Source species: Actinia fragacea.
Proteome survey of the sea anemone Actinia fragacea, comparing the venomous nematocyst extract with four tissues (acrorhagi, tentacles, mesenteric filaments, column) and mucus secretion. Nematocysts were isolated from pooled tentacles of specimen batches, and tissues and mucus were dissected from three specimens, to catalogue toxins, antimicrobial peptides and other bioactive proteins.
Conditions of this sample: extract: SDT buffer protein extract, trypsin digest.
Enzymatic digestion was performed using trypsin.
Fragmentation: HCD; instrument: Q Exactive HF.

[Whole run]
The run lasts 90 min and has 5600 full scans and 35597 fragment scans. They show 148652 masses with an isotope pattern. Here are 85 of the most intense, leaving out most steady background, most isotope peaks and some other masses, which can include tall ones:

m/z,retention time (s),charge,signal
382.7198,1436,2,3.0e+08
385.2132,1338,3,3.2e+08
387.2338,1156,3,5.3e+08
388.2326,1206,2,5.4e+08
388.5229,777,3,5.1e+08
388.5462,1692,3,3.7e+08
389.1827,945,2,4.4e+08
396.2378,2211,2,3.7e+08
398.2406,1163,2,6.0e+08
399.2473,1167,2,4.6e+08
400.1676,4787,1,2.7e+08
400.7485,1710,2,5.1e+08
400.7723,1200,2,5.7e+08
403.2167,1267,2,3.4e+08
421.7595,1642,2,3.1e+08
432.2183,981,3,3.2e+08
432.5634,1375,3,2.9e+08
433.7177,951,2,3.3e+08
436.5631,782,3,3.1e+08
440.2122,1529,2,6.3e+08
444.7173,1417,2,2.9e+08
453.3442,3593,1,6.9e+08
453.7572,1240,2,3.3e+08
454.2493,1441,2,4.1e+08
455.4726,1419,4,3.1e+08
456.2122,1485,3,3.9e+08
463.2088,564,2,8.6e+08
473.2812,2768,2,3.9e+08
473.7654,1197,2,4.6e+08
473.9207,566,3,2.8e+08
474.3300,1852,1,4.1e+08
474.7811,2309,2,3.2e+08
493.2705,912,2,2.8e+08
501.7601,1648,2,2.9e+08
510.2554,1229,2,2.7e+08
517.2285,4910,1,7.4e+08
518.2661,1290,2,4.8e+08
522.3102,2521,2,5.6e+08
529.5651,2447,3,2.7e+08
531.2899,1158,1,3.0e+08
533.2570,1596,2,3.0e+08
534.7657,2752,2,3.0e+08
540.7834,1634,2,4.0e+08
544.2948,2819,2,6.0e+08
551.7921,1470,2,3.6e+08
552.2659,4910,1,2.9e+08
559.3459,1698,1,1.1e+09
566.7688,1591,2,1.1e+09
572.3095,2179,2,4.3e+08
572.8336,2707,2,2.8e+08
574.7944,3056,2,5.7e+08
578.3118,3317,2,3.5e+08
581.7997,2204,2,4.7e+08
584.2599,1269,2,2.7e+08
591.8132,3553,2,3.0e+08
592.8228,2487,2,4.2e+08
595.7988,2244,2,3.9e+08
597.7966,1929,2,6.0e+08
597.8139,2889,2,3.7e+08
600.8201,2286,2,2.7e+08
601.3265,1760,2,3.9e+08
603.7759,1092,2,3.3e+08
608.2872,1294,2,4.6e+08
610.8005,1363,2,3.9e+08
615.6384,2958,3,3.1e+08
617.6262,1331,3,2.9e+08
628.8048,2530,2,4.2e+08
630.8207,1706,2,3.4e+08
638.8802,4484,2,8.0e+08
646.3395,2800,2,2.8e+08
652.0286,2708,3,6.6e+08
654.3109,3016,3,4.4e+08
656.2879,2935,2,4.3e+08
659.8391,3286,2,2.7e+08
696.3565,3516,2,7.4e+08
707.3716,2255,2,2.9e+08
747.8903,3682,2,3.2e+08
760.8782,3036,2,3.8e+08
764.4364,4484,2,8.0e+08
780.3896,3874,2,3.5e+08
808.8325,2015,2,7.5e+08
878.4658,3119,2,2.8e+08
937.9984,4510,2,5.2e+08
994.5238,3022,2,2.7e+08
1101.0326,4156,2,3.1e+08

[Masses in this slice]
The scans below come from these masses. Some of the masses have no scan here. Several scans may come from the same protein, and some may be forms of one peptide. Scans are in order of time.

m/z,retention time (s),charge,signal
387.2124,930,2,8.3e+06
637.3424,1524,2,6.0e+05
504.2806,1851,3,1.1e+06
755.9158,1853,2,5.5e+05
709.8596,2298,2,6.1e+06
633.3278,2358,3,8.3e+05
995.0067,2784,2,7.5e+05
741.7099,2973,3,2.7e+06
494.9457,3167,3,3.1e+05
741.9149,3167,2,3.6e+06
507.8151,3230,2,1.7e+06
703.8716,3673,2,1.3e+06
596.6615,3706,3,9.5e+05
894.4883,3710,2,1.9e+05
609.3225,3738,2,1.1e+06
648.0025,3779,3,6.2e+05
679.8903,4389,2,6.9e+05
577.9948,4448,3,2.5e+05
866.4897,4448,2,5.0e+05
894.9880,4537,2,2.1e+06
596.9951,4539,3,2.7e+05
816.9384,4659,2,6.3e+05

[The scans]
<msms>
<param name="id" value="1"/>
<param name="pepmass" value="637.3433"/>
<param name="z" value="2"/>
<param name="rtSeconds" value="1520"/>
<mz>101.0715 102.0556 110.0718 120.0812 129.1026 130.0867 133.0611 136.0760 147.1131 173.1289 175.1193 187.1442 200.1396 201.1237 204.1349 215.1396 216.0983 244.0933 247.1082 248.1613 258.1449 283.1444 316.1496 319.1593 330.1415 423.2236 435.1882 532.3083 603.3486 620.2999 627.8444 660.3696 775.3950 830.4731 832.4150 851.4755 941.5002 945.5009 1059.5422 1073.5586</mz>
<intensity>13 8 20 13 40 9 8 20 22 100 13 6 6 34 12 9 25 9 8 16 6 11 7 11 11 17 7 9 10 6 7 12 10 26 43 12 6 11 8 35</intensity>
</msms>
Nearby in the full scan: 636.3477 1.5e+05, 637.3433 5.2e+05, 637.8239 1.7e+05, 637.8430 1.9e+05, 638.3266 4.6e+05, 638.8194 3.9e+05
Best candidate: TVDQGLQNAVTK
Confidence: very strong, 99%
Alternatives: none
Source protein: Uncharacterized protein LOC116298950 isoform X1 (LOC116298950, A0A6P8I809, Actinia tenebrosa)
Ion assignments:
mz,ion
101.07,immonium Q
129.10,y1-H2O
130.09,y1-NH3
147.11,y1
173.13,a2
201.12,b2
216.10,internal DQ-CO
244.09,internal DQ
248.16,y2
316.15,b3
532.31,y5
660.37,y6
830.47,y8
941.50,y9-NH3
1073.56,y10

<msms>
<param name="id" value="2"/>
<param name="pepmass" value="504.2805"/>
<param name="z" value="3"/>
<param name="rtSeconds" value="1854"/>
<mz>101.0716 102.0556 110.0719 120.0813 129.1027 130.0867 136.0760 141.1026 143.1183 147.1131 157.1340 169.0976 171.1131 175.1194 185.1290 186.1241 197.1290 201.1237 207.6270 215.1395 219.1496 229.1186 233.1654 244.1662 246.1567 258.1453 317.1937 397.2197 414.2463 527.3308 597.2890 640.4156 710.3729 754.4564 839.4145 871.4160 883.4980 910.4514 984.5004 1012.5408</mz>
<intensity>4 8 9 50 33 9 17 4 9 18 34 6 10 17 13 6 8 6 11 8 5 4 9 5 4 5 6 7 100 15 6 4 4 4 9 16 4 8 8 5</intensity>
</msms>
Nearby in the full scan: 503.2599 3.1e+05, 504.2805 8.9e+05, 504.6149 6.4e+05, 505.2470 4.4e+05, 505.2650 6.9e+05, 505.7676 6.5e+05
Best candidate: ALEGKEENLLPAAR
Confidence: very strong, 99%
Alternatives: none
Source protein: 6-phosphogluconolactonase (LOC116300367, A0A6P8IEB6, Actinia tenebrosa)
Ion assignments:
mz,ion
102.06,immonium E
141.10,internal PA-CO
157.13,a2
169.10,internal PA
175.12,y1
185.13,b2
186.12,internal GK
207.63,y4 2+
246.16,y2
258.15,internal KE
317.19,y3
397.22,y4-NH3
414.25,y4
527.33,y5
640.42,y6
754.46,y7
871.42,b8
883.50,y8
984.50,b9
1012.54,y9

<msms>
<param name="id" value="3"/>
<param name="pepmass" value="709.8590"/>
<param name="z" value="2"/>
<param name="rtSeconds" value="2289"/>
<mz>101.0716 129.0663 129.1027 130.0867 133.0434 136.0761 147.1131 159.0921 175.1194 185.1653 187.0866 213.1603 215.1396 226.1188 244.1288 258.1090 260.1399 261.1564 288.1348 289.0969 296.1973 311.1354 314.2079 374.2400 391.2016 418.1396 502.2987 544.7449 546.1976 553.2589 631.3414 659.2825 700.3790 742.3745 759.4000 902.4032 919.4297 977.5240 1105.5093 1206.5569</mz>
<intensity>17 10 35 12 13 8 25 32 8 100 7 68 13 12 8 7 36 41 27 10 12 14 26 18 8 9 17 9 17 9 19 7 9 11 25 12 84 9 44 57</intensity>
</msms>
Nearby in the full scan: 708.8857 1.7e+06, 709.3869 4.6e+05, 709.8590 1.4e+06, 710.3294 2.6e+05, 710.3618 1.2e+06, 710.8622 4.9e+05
Best candidate: VLTWC(cam)QEQINK
Confidence: very strong, 99%
Alternatives: none
Source protein: Tauropine dehydrogenase-like (LOC116298753, A0A6P8I762, Actinia tenebrosa)
Ion assignments:
mz,ion
101.07,immonium Q
129.10,y1-H2O
130.09,y1-NH3
133.04,immonium C(cam)
147.11,y1
159.09,immonium W
185.17,a2
213.16,b2
215.14,internal LT
244.13,y2-NH3
258.11,internal QE
260.14,internal TW-CO
261.16,y2
288.13,internal TW
289.10,internal C(cam)Q
296.20,b3-H2O
314.21,b3
374.24,y3
418.14,internal C(cam)QE
502.30,y4
544.74,y8-NH3 2+
546.20,internal C(cam)QEQ
553.26,y8 2+
631.34,y5
742.37,y6-NH3
759.40,y6
902.40,y7-NH3
919.43,y7
1105.51,y8
1206.56,y9

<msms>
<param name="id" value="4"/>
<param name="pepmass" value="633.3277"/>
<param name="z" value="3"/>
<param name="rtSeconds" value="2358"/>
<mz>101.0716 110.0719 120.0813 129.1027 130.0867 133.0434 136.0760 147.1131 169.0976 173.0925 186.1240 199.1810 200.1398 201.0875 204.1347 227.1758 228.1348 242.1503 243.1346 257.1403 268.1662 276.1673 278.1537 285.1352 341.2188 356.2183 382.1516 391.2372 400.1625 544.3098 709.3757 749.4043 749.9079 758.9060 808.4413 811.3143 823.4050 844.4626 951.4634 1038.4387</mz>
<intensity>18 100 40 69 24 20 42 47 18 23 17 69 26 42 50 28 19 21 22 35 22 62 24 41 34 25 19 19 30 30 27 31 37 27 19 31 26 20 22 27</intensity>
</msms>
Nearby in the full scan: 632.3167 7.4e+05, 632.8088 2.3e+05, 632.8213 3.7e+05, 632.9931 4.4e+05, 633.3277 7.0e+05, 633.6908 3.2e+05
Best candidate: HFDPEFVREPVPGSVGK with an M+1 precursor
Confidence: strong, 90%
Alternatives: none
Source protein: Serine/threonine-protein kinase Sgk1-like isoform X1 (LOC116294059, A0A6P8HQR3, Actinia tenebrosa)
Ion assignments:
mz,ion
110.07,immonium H
120.08,immonium F
129.10,y1-H2O
130.09,y1-NH3
147.11,y1
186.12,y2-H2O
204.13,y2
257.14,a2
285.14,b2
382.15,b3-H2O
400.16,b3
544.31,y6
749.40,y14 2+
749.91,y14 2+ M+1

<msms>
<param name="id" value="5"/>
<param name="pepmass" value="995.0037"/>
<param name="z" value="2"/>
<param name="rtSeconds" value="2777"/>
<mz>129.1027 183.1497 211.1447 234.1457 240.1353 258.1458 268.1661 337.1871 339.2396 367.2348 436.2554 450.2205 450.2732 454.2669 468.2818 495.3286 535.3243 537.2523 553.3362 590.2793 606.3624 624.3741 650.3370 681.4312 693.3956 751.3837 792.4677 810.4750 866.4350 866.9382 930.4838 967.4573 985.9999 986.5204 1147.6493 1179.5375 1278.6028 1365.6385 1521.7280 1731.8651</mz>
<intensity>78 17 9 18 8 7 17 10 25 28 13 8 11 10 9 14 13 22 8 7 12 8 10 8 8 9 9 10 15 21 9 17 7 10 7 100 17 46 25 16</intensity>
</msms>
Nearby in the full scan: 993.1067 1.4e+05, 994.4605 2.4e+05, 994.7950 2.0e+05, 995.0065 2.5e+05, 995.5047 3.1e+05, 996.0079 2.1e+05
Best candidate: (ac)-SKPIGVSVPDSETLSSESK
Confidence: very strong, 99%
Alternatives: none
Source protein: Serine/threonine-protein kinase Sgk1-like isoform X1 (LOC116294059, A0A6P8HQR3, Actinia tenebrosa)
Ion assignments:
mz,ion
129.10,y1-H2O
183.15,internal PI-CO
211.14,internal PI
234.15,y2
240.14,b2-H2O
258.15,b2
268.17,internal PIG
337.19,b3-H2O
339.24,internal KPI
367.23,internal PIGV
450.22,y4
450.27,b4-H2O
454.27,b9 2+
468.28,b4
537.25,y5
553.34,internal PIGVSV
606.36,b6-H2O
624.37,b6
650.34,y6
693.40,b7-H2O
751.38,y7
792.47,b8-H2O
810.48,b8
866.44,y17 2+
866.94,y17 2+ M+1
930.48,y18 2+
967.46,y9
986.00,precursor-H2O 2+
1179.54,y11
1278.60,y12
1365.64,y13
1521.73,y15
1731.87,y17

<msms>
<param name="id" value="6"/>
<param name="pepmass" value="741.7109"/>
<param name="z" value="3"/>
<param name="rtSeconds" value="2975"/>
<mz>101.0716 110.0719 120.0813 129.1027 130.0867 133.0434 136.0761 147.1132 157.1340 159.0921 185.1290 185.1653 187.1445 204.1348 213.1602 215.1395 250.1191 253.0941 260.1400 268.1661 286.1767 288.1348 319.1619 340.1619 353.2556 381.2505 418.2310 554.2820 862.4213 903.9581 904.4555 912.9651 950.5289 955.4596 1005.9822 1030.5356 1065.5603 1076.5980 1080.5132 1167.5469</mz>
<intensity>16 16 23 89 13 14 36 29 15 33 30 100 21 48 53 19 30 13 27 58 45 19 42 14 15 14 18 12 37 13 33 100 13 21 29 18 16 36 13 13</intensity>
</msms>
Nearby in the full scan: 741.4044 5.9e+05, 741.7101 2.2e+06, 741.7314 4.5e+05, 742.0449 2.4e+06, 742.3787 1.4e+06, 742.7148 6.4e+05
Compared with scan 3, the neutral mass is about 804.41 Da heavier. Recurring here: scan 3's b2 and y1. Shifted by that mass, divided by the ion's charge: that scan's y2 to 1065.56 (y9 here), y8 2+ to 955.46 (y15 2+ here).
Best candidate: VLTWC(cam)QEQINKEYLVDGK
Confidence: strong, 90%
Alternatives: none
Source protein: Tauropine dehydrogenase-like (LOC116298753, A0A6P8I762, Actinia tenebrosa)
Ion assignments:
mz,ion
101.07,immonium Q
129.10,y1-H2O
130.09,y1-NH3
133.04,immonium C(cam)
136.08,immonium Y
147.11,y1
159.09,immonium W
185.17,a2
204.13,y2
213.16,b2
319.16,y3
418.23,y4
862.42,y14 2+
955.46,y15 2+
1005.98,y16 2+
1065.56,y9

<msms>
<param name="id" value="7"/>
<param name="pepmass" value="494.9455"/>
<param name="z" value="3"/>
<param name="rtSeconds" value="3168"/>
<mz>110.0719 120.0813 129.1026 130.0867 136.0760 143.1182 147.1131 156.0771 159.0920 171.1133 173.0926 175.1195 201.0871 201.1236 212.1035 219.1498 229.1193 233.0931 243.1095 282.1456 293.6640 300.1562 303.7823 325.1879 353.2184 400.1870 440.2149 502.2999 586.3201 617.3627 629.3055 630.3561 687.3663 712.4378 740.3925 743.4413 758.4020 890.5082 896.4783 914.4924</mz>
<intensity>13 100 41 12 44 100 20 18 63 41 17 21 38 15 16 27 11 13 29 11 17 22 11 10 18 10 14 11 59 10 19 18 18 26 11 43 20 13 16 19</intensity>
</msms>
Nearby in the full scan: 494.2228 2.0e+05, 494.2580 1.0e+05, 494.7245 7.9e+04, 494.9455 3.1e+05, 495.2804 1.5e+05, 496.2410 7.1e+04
Best candidate: GIAEVVGVATPNIDK
Confidence: strong, 90%
Alternatives: none
Source protein: Tauropine dehydrogenase-like (LOC116298753, A0A6P8I762, Actinia tenebrosa)
Ion assignments:
mz,ion
129.10,y1-H2O
130.09,y1-NH3
143.12,a2
147.11,y1
171.11,b2
282.15,internal AEV-H2O
293.66,y5 2+
300.16,internal AEV
325.19,internal PNI
440.21,internal PNID
586.32,y5
687.37,y6
740.39,y7-H2O
758.40,y7
896.48,y9-H2O
914.49,y9

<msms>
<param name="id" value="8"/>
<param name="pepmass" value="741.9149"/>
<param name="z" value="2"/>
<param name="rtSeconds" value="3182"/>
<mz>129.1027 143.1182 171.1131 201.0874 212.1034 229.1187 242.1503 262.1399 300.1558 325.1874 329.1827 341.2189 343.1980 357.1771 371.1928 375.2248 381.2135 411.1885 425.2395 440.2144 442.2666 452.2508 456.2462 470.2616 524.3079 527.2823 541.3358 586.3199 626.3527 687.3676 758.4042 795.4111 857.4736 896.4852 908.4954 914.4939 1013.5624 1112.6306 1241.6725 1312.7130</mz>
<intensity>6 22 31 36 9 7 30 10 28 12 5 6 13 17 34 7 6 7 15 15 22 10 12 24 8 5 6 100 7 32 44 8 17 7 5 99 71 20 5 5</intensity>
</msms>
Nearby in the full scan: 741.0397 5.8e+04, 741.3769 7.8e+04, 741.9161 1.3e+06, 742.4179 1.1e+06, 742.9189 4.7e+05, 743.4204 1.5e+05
The same neutral mass as scan 7, at another charge and at about the same time. The peaks in common include scan 7's b2, y5, y6, y7 and y9.
Best candidate: GIAEVVGVATPNIDK
Confidence: very strong, 99%
Alternatives: none
Source protein: Tauropine dehydrogenase-like (LOC116298753, A0A6P8I762, Actinia tenebrosa)
Ion assignments:
mz,ion
129.10,y1-H2O
143.12,a2
171.11,b2
201.09,internal AE
212.10,internal PN
229.12,internal EV
242.15,b3
262.14,y2
300.16,internal AEV
325.19,internal PNI
329.18,internal GVAT
343.20,a4
371.19,b4
375.22,y3
440.21,internal PNID
442.27,a5
452.25,b5-H2O
470.26,b5
586.32,y5
626.35,b7
687.37,y6
758.40,y7
857.47,y8
896.49,y9-H2O
914.49,y9
1013.56,y10
1112.63,y11
1241.67,y12
1312.71,y13

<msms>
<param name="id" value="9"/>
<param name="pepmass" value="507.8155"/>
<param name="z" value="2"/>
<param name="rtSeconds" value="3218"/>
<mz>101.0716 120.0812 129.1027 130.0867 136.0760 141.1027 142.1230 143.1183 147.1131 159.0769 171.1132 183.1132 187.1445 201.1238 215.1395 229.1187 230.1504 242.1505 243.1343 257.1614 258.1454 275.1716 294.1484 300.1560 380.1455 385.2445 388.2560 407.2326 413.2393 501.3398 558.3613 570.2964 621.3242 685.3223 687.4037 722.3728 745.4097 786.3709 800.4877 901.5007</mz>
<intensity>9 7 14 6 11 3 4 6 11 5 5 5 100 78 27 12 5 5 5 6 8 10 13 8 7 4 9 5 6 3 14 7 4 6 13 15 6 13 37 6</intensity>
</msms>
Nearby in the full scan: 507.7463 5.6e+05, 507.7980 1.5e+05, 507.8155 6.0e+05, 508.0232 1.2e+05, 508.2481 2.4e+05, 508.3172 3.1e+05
Best candidate: TILEGLLQK
Confidence: very strong, 99%
Alternatives: none
Source protein: Serine/threonine-protein kinase Sgk1-like isoform X1 (LOC116294059, A0A6P8HQR3, Actinia tenebrosa)
Ion assignments:
mz,ion
101.07,immonium Q
129.10,y1-H2O
130.09,y1-NH3
143.12,internal GL-CO
147.11,y1
171.11,internal GL
187.14,a2
215.14,b2
242.15,internal LQ
243.13,internal LE
257.16,y2-H2O
258.15,y2-NH3
275.17,y2
300.16,internal LEG
388.26,y3
413.24,internal ILEG
501.34,y4
558.36,y5
687.40,y6
800.49,y7

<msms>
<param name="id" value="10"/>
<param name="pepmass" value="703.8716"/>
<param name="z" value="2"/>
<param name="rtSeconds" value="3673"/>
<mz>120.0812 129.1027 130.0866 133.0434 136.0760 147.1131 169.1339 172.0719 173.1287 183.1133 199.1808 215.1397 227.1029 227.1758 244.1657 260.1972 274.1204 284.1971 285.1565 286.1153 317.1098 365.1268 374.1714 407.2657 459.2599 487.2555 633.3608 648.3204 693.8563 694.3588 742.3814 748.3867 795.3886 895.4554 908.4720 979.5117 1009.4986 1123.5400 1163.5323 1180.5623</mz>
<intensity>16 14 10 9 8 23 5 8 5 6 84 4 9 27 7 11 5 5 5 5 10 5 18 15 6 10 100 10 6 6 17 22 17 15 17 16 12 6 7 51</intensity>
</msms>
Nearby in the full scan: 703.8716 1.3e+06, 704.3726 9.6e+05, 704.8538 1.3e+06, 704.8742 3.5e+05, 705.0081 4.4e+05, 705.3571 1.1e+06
Best candidate: LLGNNFDPEFIK
Confidence: very strong, 99%
Alternatives: none
Source protein: Serine/threonine-protein kinase Sgk1-like isoform X1 (LOC116294059, A0A6P8HQR3, Actinia tenebrosa)
Ion assignments:
mz,ion
120.08,immonium F
129.10,y1-H2O
130.09,y1-NH3
147.11,y1
172.07,internal GN
199.18,a2
227.10,internal PE
227.18,b2
260.20,y2
284.20,b3
285.16,internal LGN
286.12,internal GNN
374.17,internal PEF
407.27,y3
487.26,internal PEFI
633.36,y5
748.39,y6
895.46,y7
1009.50,y8
1123.54,y9
1163.53,y10-NH3
1180.56,y10
Further peaks fit a co-eluting peptide: DSNLALFGSDLEK (2+, m/z 704.85): b3 317.11, y6 648.32, y7 795.39, y8 908.47, y9 979.51

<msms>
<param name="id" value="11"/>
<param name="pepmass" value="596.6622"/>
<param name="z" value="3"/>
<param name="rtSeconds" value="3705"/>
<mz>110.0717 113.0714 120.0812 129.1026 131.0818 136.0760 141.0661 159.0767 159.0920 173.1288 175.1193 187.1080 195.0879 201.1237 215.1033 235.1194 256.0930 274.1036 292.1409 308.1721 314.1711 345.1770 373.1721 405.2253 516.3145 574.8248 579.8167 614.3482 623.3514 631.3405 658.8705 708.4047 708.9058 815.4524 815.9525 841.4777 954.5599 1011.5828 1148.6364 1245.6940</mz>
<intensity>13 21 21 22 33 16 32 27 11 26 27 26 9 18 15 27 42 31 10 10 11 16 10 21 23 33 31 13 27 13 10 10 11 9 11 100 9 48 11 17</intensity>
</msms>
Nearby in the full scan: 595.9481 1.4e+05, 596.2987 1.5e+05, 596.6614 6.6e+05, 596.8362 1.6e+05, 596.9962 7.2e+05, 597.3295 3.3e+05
Best candidate: GTDVVAPHGIPLDLLDR
Confidence: very strong, 99%
Alternatives: none
Source protein: RuvB-like helicase (LOC116289581, A0A6P8HIC3, Actinia tenebrosa)
Ion assignments:
mz,ion
110.07,immonium H
131.08,a2
141.07,b2-H2O
159.08,b2
175.12,y1
187.11,internal DV-CO
195.09,internal HG
215.10,internal DV
235.12,internal PH
256.09,b3-H2O
274.10,b3
292.14,internal PHG
308.17,internal HGI
314.17,internal DVV
345.18,a4
373.17,b4
405.23,internal VAPH
516.31,y4
574.82,y10 2+
614.35,y11-H2O 2+
623.35,y11 2+
631.34,y5
658.87,y12 2+
708.40,y13 2+
708.91,y13 2+ M+1
815.45,y15 2+
815.95,y15 2+ M+1
841.48,y7
954.56,y8
1011.58,y9
1148.64,y10
1245.69,y11

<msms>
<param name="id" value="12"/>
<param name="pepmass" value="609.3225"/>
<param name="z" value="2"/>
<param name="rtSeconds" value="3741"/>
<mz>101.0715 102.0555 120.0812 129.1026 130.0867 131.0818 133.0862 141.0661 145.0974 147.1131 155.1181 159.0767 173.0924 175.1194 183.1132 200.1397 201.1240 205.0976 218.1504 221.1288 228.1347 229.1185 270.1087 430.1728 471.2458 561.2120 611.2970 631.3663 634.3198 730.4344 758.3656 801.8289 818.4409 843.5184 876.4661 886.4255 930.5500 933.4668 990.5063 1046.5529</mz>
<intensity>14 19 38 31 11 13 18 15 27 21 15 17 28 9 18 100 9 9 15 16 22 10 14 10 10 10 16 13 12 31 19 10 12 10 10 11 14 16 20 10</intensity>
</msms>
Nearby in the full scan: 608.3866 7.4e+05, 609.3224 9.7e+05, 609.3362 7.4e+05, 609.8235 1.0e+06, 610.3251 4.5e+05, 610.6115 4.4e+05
Best candidate: NINWEMLVAK
Confidence: strong, 90%
Alternatives: none
Source protein: Serine/threonine-protein kinase Sgk1-like isoform X1 (LOC116294059, A0A6P8HQR3, Actinia tenebrosa)
Ion assignments:
mz,ion
102.06,immonium E
129.10,y1-H2O
130.09,y1-NH3
147.11,y1
200.14,a2
201.12,y2-NH3
218.15,y2
228.13,b2
430.17,internal NWE
561.21,internal NWEM
876.47,y7
990.51,y8

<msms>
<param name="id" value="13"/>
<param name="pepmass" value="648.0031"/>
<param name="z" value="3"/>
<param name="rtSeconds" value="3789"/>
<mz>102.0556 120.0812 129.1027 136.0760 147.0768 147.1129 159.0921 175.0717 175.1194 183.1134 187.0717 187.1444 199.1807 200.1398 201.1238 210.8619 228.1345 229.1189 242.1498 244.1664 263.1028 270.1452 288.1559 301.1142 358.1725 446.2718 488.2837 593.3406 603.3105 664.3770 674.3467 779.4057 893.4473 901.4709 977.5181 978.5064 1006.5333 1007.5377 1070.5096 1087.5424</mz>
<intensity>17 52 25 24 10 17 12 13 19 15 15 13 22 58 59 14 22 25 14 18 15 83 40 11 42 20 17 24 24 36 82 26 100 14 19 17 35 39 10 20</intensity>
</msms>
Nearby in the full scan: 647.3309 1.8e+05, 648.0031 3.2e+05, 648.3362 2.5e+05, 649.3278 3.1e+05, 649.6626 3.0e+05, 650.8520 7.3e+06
Best candidate: not identified

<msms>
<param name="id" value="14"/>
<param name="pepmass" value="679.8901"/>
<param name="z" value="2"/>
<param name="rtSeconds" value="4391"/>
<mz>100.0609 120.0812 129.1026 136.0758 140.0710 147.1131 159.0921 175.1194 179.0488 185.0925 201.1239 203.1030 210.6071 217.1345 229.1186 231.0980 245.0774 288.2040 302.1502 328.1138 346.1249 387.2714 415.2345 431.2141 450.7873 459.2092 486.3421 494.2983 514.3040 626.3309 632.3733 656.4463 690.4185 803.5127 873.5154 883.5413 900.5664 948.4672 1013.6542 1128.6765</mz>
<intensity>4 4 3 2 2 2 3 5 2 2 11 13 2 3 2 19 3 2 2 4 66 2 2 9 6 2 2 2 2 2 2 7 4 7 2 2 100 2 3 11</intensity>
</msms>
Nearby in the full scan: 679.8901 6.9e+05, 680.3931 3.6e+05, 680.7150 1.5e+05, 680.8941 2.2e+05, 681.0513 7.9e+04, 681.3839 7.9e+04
Best candidate: TEDIPFGLVVIR
Confidence: very strong, 99%
Alternatives: none
Source protein: Tauropine dehydrogenase-like (LOC116298753, A0A6P8I762, Actinia tenebrosa)
Ion assignments:
mz,ion
120.08,immonium F
175.12,y1
201.12,internal DI-CO
203.10,a2
229.12,internal DI
231.10,b2
245.08,internal ED
288.20,y2
302.15,internal PFG
328.11,b3-H2O
346.12,b3
387.27,y3
415.23,internal IPFG
431.21,a4
450.79,y8 2+
459.21,b4
486.34,y4
514.30,internal PFGLV
656.45,y6
803.51,y7
883.54,y8-NH3
900.57,y8
1013.65,y9
1128.68,y10

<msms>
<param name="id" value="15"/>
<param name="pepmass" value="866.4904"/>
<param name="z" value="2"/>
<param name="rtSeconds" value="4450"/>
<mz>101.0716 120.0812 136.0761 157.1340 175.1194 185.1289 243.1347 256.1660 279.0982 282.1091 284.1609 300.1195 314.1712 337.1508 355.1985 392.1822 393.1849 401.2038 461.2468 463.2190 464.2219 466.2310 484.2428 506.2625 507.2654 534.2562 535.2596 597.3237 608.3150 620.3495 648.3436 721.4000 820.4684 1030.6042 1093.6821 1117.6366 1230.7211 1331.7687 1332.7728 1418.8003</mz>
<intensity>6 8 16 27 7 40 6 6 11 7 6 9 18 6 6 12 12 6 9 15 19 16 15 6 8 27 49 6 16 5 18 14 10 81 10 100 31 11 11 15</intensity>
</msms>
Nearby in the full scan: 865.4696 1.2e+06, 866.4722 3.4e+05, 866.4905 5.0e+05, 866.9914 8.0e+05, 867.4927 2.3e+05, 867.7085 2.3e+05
Best candidate: ALESTISPIVIFATNR
Confidence: very strong, 99%
Alternatives: none
Source protein: RuvB-like helicase (LOC116289581, A0A6P8HIC3, Actinia tenebrosa)
Ion assignments:
mz,ion
120.08,immonium F
157.13,a2
175.12,y1
185.13,b2
243.13,internal LE
314.17,b3
401.20,b4
461.25,y4
484.24,b5-H2O
597.32,b6-H2O
608.32,y5
721.40,y6
820.47,y7
1030.60,y9
1117.64,y10
1230.72,y11
1331.77,y12
1332.77,y12 M+1
1418.80,y13

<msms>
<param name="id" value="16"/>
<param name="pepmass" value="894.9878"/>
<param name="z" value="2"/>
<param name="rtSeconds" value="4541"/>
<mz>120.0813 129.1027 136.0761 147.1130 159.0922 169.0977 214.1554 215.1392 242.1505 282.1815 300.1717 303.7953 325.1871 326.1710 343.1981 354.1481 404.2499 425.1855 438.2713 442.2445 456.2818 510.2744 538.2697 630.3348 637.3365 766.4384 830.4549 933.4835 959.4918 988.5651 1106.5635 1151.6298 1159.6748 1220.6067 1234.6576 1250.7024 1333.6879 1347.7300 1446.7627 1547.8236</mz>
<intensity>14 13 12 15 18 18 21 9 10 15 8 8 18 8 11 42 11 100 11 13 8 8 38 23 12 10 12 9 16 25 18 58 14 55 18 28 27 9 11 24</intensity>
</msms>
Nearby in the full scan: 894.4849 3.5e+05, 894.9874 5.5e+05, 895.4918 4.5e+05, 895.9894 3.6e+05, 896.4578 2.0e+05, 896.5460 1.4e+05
Best candidate: QITLINFESLPWATR
Confidence: very strong, 99%
Alternatives: none
Source protein: Tauropine dehydrogenase-like (LOC116298753, A0A6P8I762, Actinia tenebrosa)
Ion assignments:
mz,ion
120.08,immonium F
159.09,immonium W
214.16,a2
242.15,b2
325.19,b3-H2O
326.17,b3-NH3
343.20,b3
438.27,b4-H2O
456.28,b4
630.33,y5
830.45,y7
959.49,y8
1106.56,y9
1220.61,y10
1333.69,y11
1446.76,y12
1547.82,y13

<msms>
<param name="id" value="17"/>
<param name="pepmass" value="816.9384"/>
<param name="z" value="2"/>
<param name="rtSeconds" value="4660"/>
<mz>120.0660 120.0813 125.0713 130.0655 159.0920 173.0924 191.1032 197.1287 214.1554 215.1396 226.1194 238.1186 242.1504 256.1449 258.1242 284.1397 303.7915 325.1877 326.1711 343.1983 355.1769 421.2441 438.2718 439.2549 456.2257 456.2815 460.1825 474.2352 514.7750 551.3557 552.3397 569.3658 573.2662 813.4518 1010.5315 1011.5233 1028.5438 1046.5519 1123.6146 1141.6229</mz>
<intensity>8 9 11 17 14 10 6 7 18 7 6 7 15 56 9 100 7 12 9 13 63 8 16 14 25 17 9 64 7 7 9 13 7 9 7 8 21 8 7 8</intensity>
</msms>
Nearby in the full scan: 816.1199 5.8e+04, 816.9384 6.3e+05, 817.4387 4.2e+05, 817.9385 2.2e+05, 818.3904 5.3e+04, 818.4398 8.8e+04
Against scan 16, the neutral mass is about 156.10 Da lighter. Shared peaks include that scan's b2, b3 and b4. Moved by the same mass: scan 16's y5 to 474.24 (y4 here).
Best candidate: QITLINFESLPWAT
Confidence: very strong, 99%
Alternatives: none
Source protein: Tauropine dehydrogenase-like (LOC116298753, A0A6P8I762, Actinia tenebrosa)
Ion assignments:
mz,ion
120.07,y1
120.08,immonium F
159.09,immonium W
173.09,y2-H2O
191.10,y2
197.13,internal IT-H2O
214.16,a2
215.14,internal IT
242.15,b2
256.14,internal PW-CO
258.12,internal WA
284.14,internal PW
325.19,b3-H2O
326.17,b3-NH3
343.20,b3
355.18,internal PWA
438.27,b4-H2O
439.25,b4-NH3
456.23,y4-H2O
456.28,b4
474.24,y4
551.36,b5-H2O
552.34,b5-NH3
569.37,b5
813.45,b7-NH3
1028.54,b9-H2O
1046.55,b9
1141.62,b10-H2O

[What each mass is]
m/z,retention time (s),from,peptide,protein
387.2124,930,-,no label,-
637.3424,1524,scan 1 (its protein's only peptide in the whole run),TVDQGLQNAVTK,Uncharacterized protein LOC116298950 isoform X1 (A0A6P8I809) (rests on one peptide)
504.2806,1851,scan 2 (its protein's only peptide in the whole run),ALEGKEENLLPAAR,6-phosphogluconolactonase (A0A6P8IEB6) (rests on one peptide)
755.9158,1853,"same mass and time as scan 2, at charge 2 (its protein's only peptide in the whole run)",ALEGKEENLLPAAR,6-phosphogluconolactonase (A0A6P8IEB6) (rests on one peptide)
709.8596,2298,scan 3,VLTWC(cam)QEQINK,Tauropine dehydrogenase-like (A0A6P8I762)
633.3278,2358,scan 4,HFDPEFVREPVPGSVGK with an M+1 precursor,Serine/threonine-protein kinase Sgk1-like isoform X1 (A0A6P8HQR3)
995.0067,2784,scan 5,(ac)-SKPIGVSVPDSETLSSESK,Serine/threonine-protein kinase Sgk1-like isoform X1 (A0A6P8HQR3)
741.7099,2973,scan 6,VLTWC(cam)QEQINKEYLVDGK,Tauropine dehydrogenase-like (A0A6P8I762)
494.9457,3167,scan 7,GIAEVVGVATPNIDK,Tauropine dehydrogenase-like (A0A6P8I762)
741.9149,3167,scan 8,GIAEVVGVATPNIDK,Tauropine dehydrogenase-like (A0A6P8I762)
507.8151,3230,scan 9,TILEGLLQK,Serine/threonine-protein kinase Sgk1-like isoform X1 (A0A6P8HQR3)
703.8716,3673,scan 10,LLGNNFDPEFIK,Serine/threonine-protein kinase Sgk1-like isoform X1 (A0A6P8HQR3)
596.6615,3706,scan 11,GTDVVAPHGIPLDLLDR,RuvB-like helicase (A0A6P8HIC3)
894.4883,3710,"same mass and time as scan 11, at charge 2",GTDVVAPHGIPLDLLDR,RuvB-like helicase (A0A6P8HIC3)
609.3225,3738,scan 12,NINWEMLVAK,Serine/threonine-protein kinase Sgk1-like isoform X1 (A0A6P8HQR3)
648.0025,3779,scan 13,no label,-
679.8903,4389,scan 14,TEDIPFGLVVIR,Tauropine dehydrogenase-like (A0A6P8I762)
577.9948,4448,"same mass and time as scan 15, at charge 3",ALESTISPIVIFATNR,RuvB-like helicase (A0A6P8HIC3)
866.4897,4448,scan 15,ALESTISPIVIFATNR,RuvB-like helicase (A0A6P8HIC3)
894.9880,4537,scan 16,QITLINFESLPWATR,Tauropine dehydrogenase-like (A0A6P8I762)
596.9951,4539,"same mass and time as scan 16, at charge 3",QITLINFESLPWATR,Tauropine dehydrogenase-like (A0A6P8I762)
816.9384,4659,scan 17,QITLINFESLPWAT,Tauropine dehydrogenase-like (A0A6P8I762)

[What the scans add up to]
- Scans 3, 6, 7, 8, 14, 16 and 17: 6 peptides of Tauropine dehydrogenase-like (LOC116298753, A0A6P8I762, Actinia tenebrosa). These scans cover residues 139-153 and 335-379 of its 405 residues.
- Scans 4, 5, 9, 10 and 12: 5 peptides of Serine/threonine-protein kinase Sgk1-like isoform X1 (LOC116294059, A0A6P8HQR3, Actinia tenebrosa). These scans cover residues 2-20, 71-82, 388-396, 420-429 and 447-463 of its 496 residues.
- Scans 11 and 15: 2 peptides of RuvB-like helicase (LOC116289581, A0A6P8HIC3, Actinia tenebrosa). These scans cover residues 318-333 and 340-356 of its 455 residues.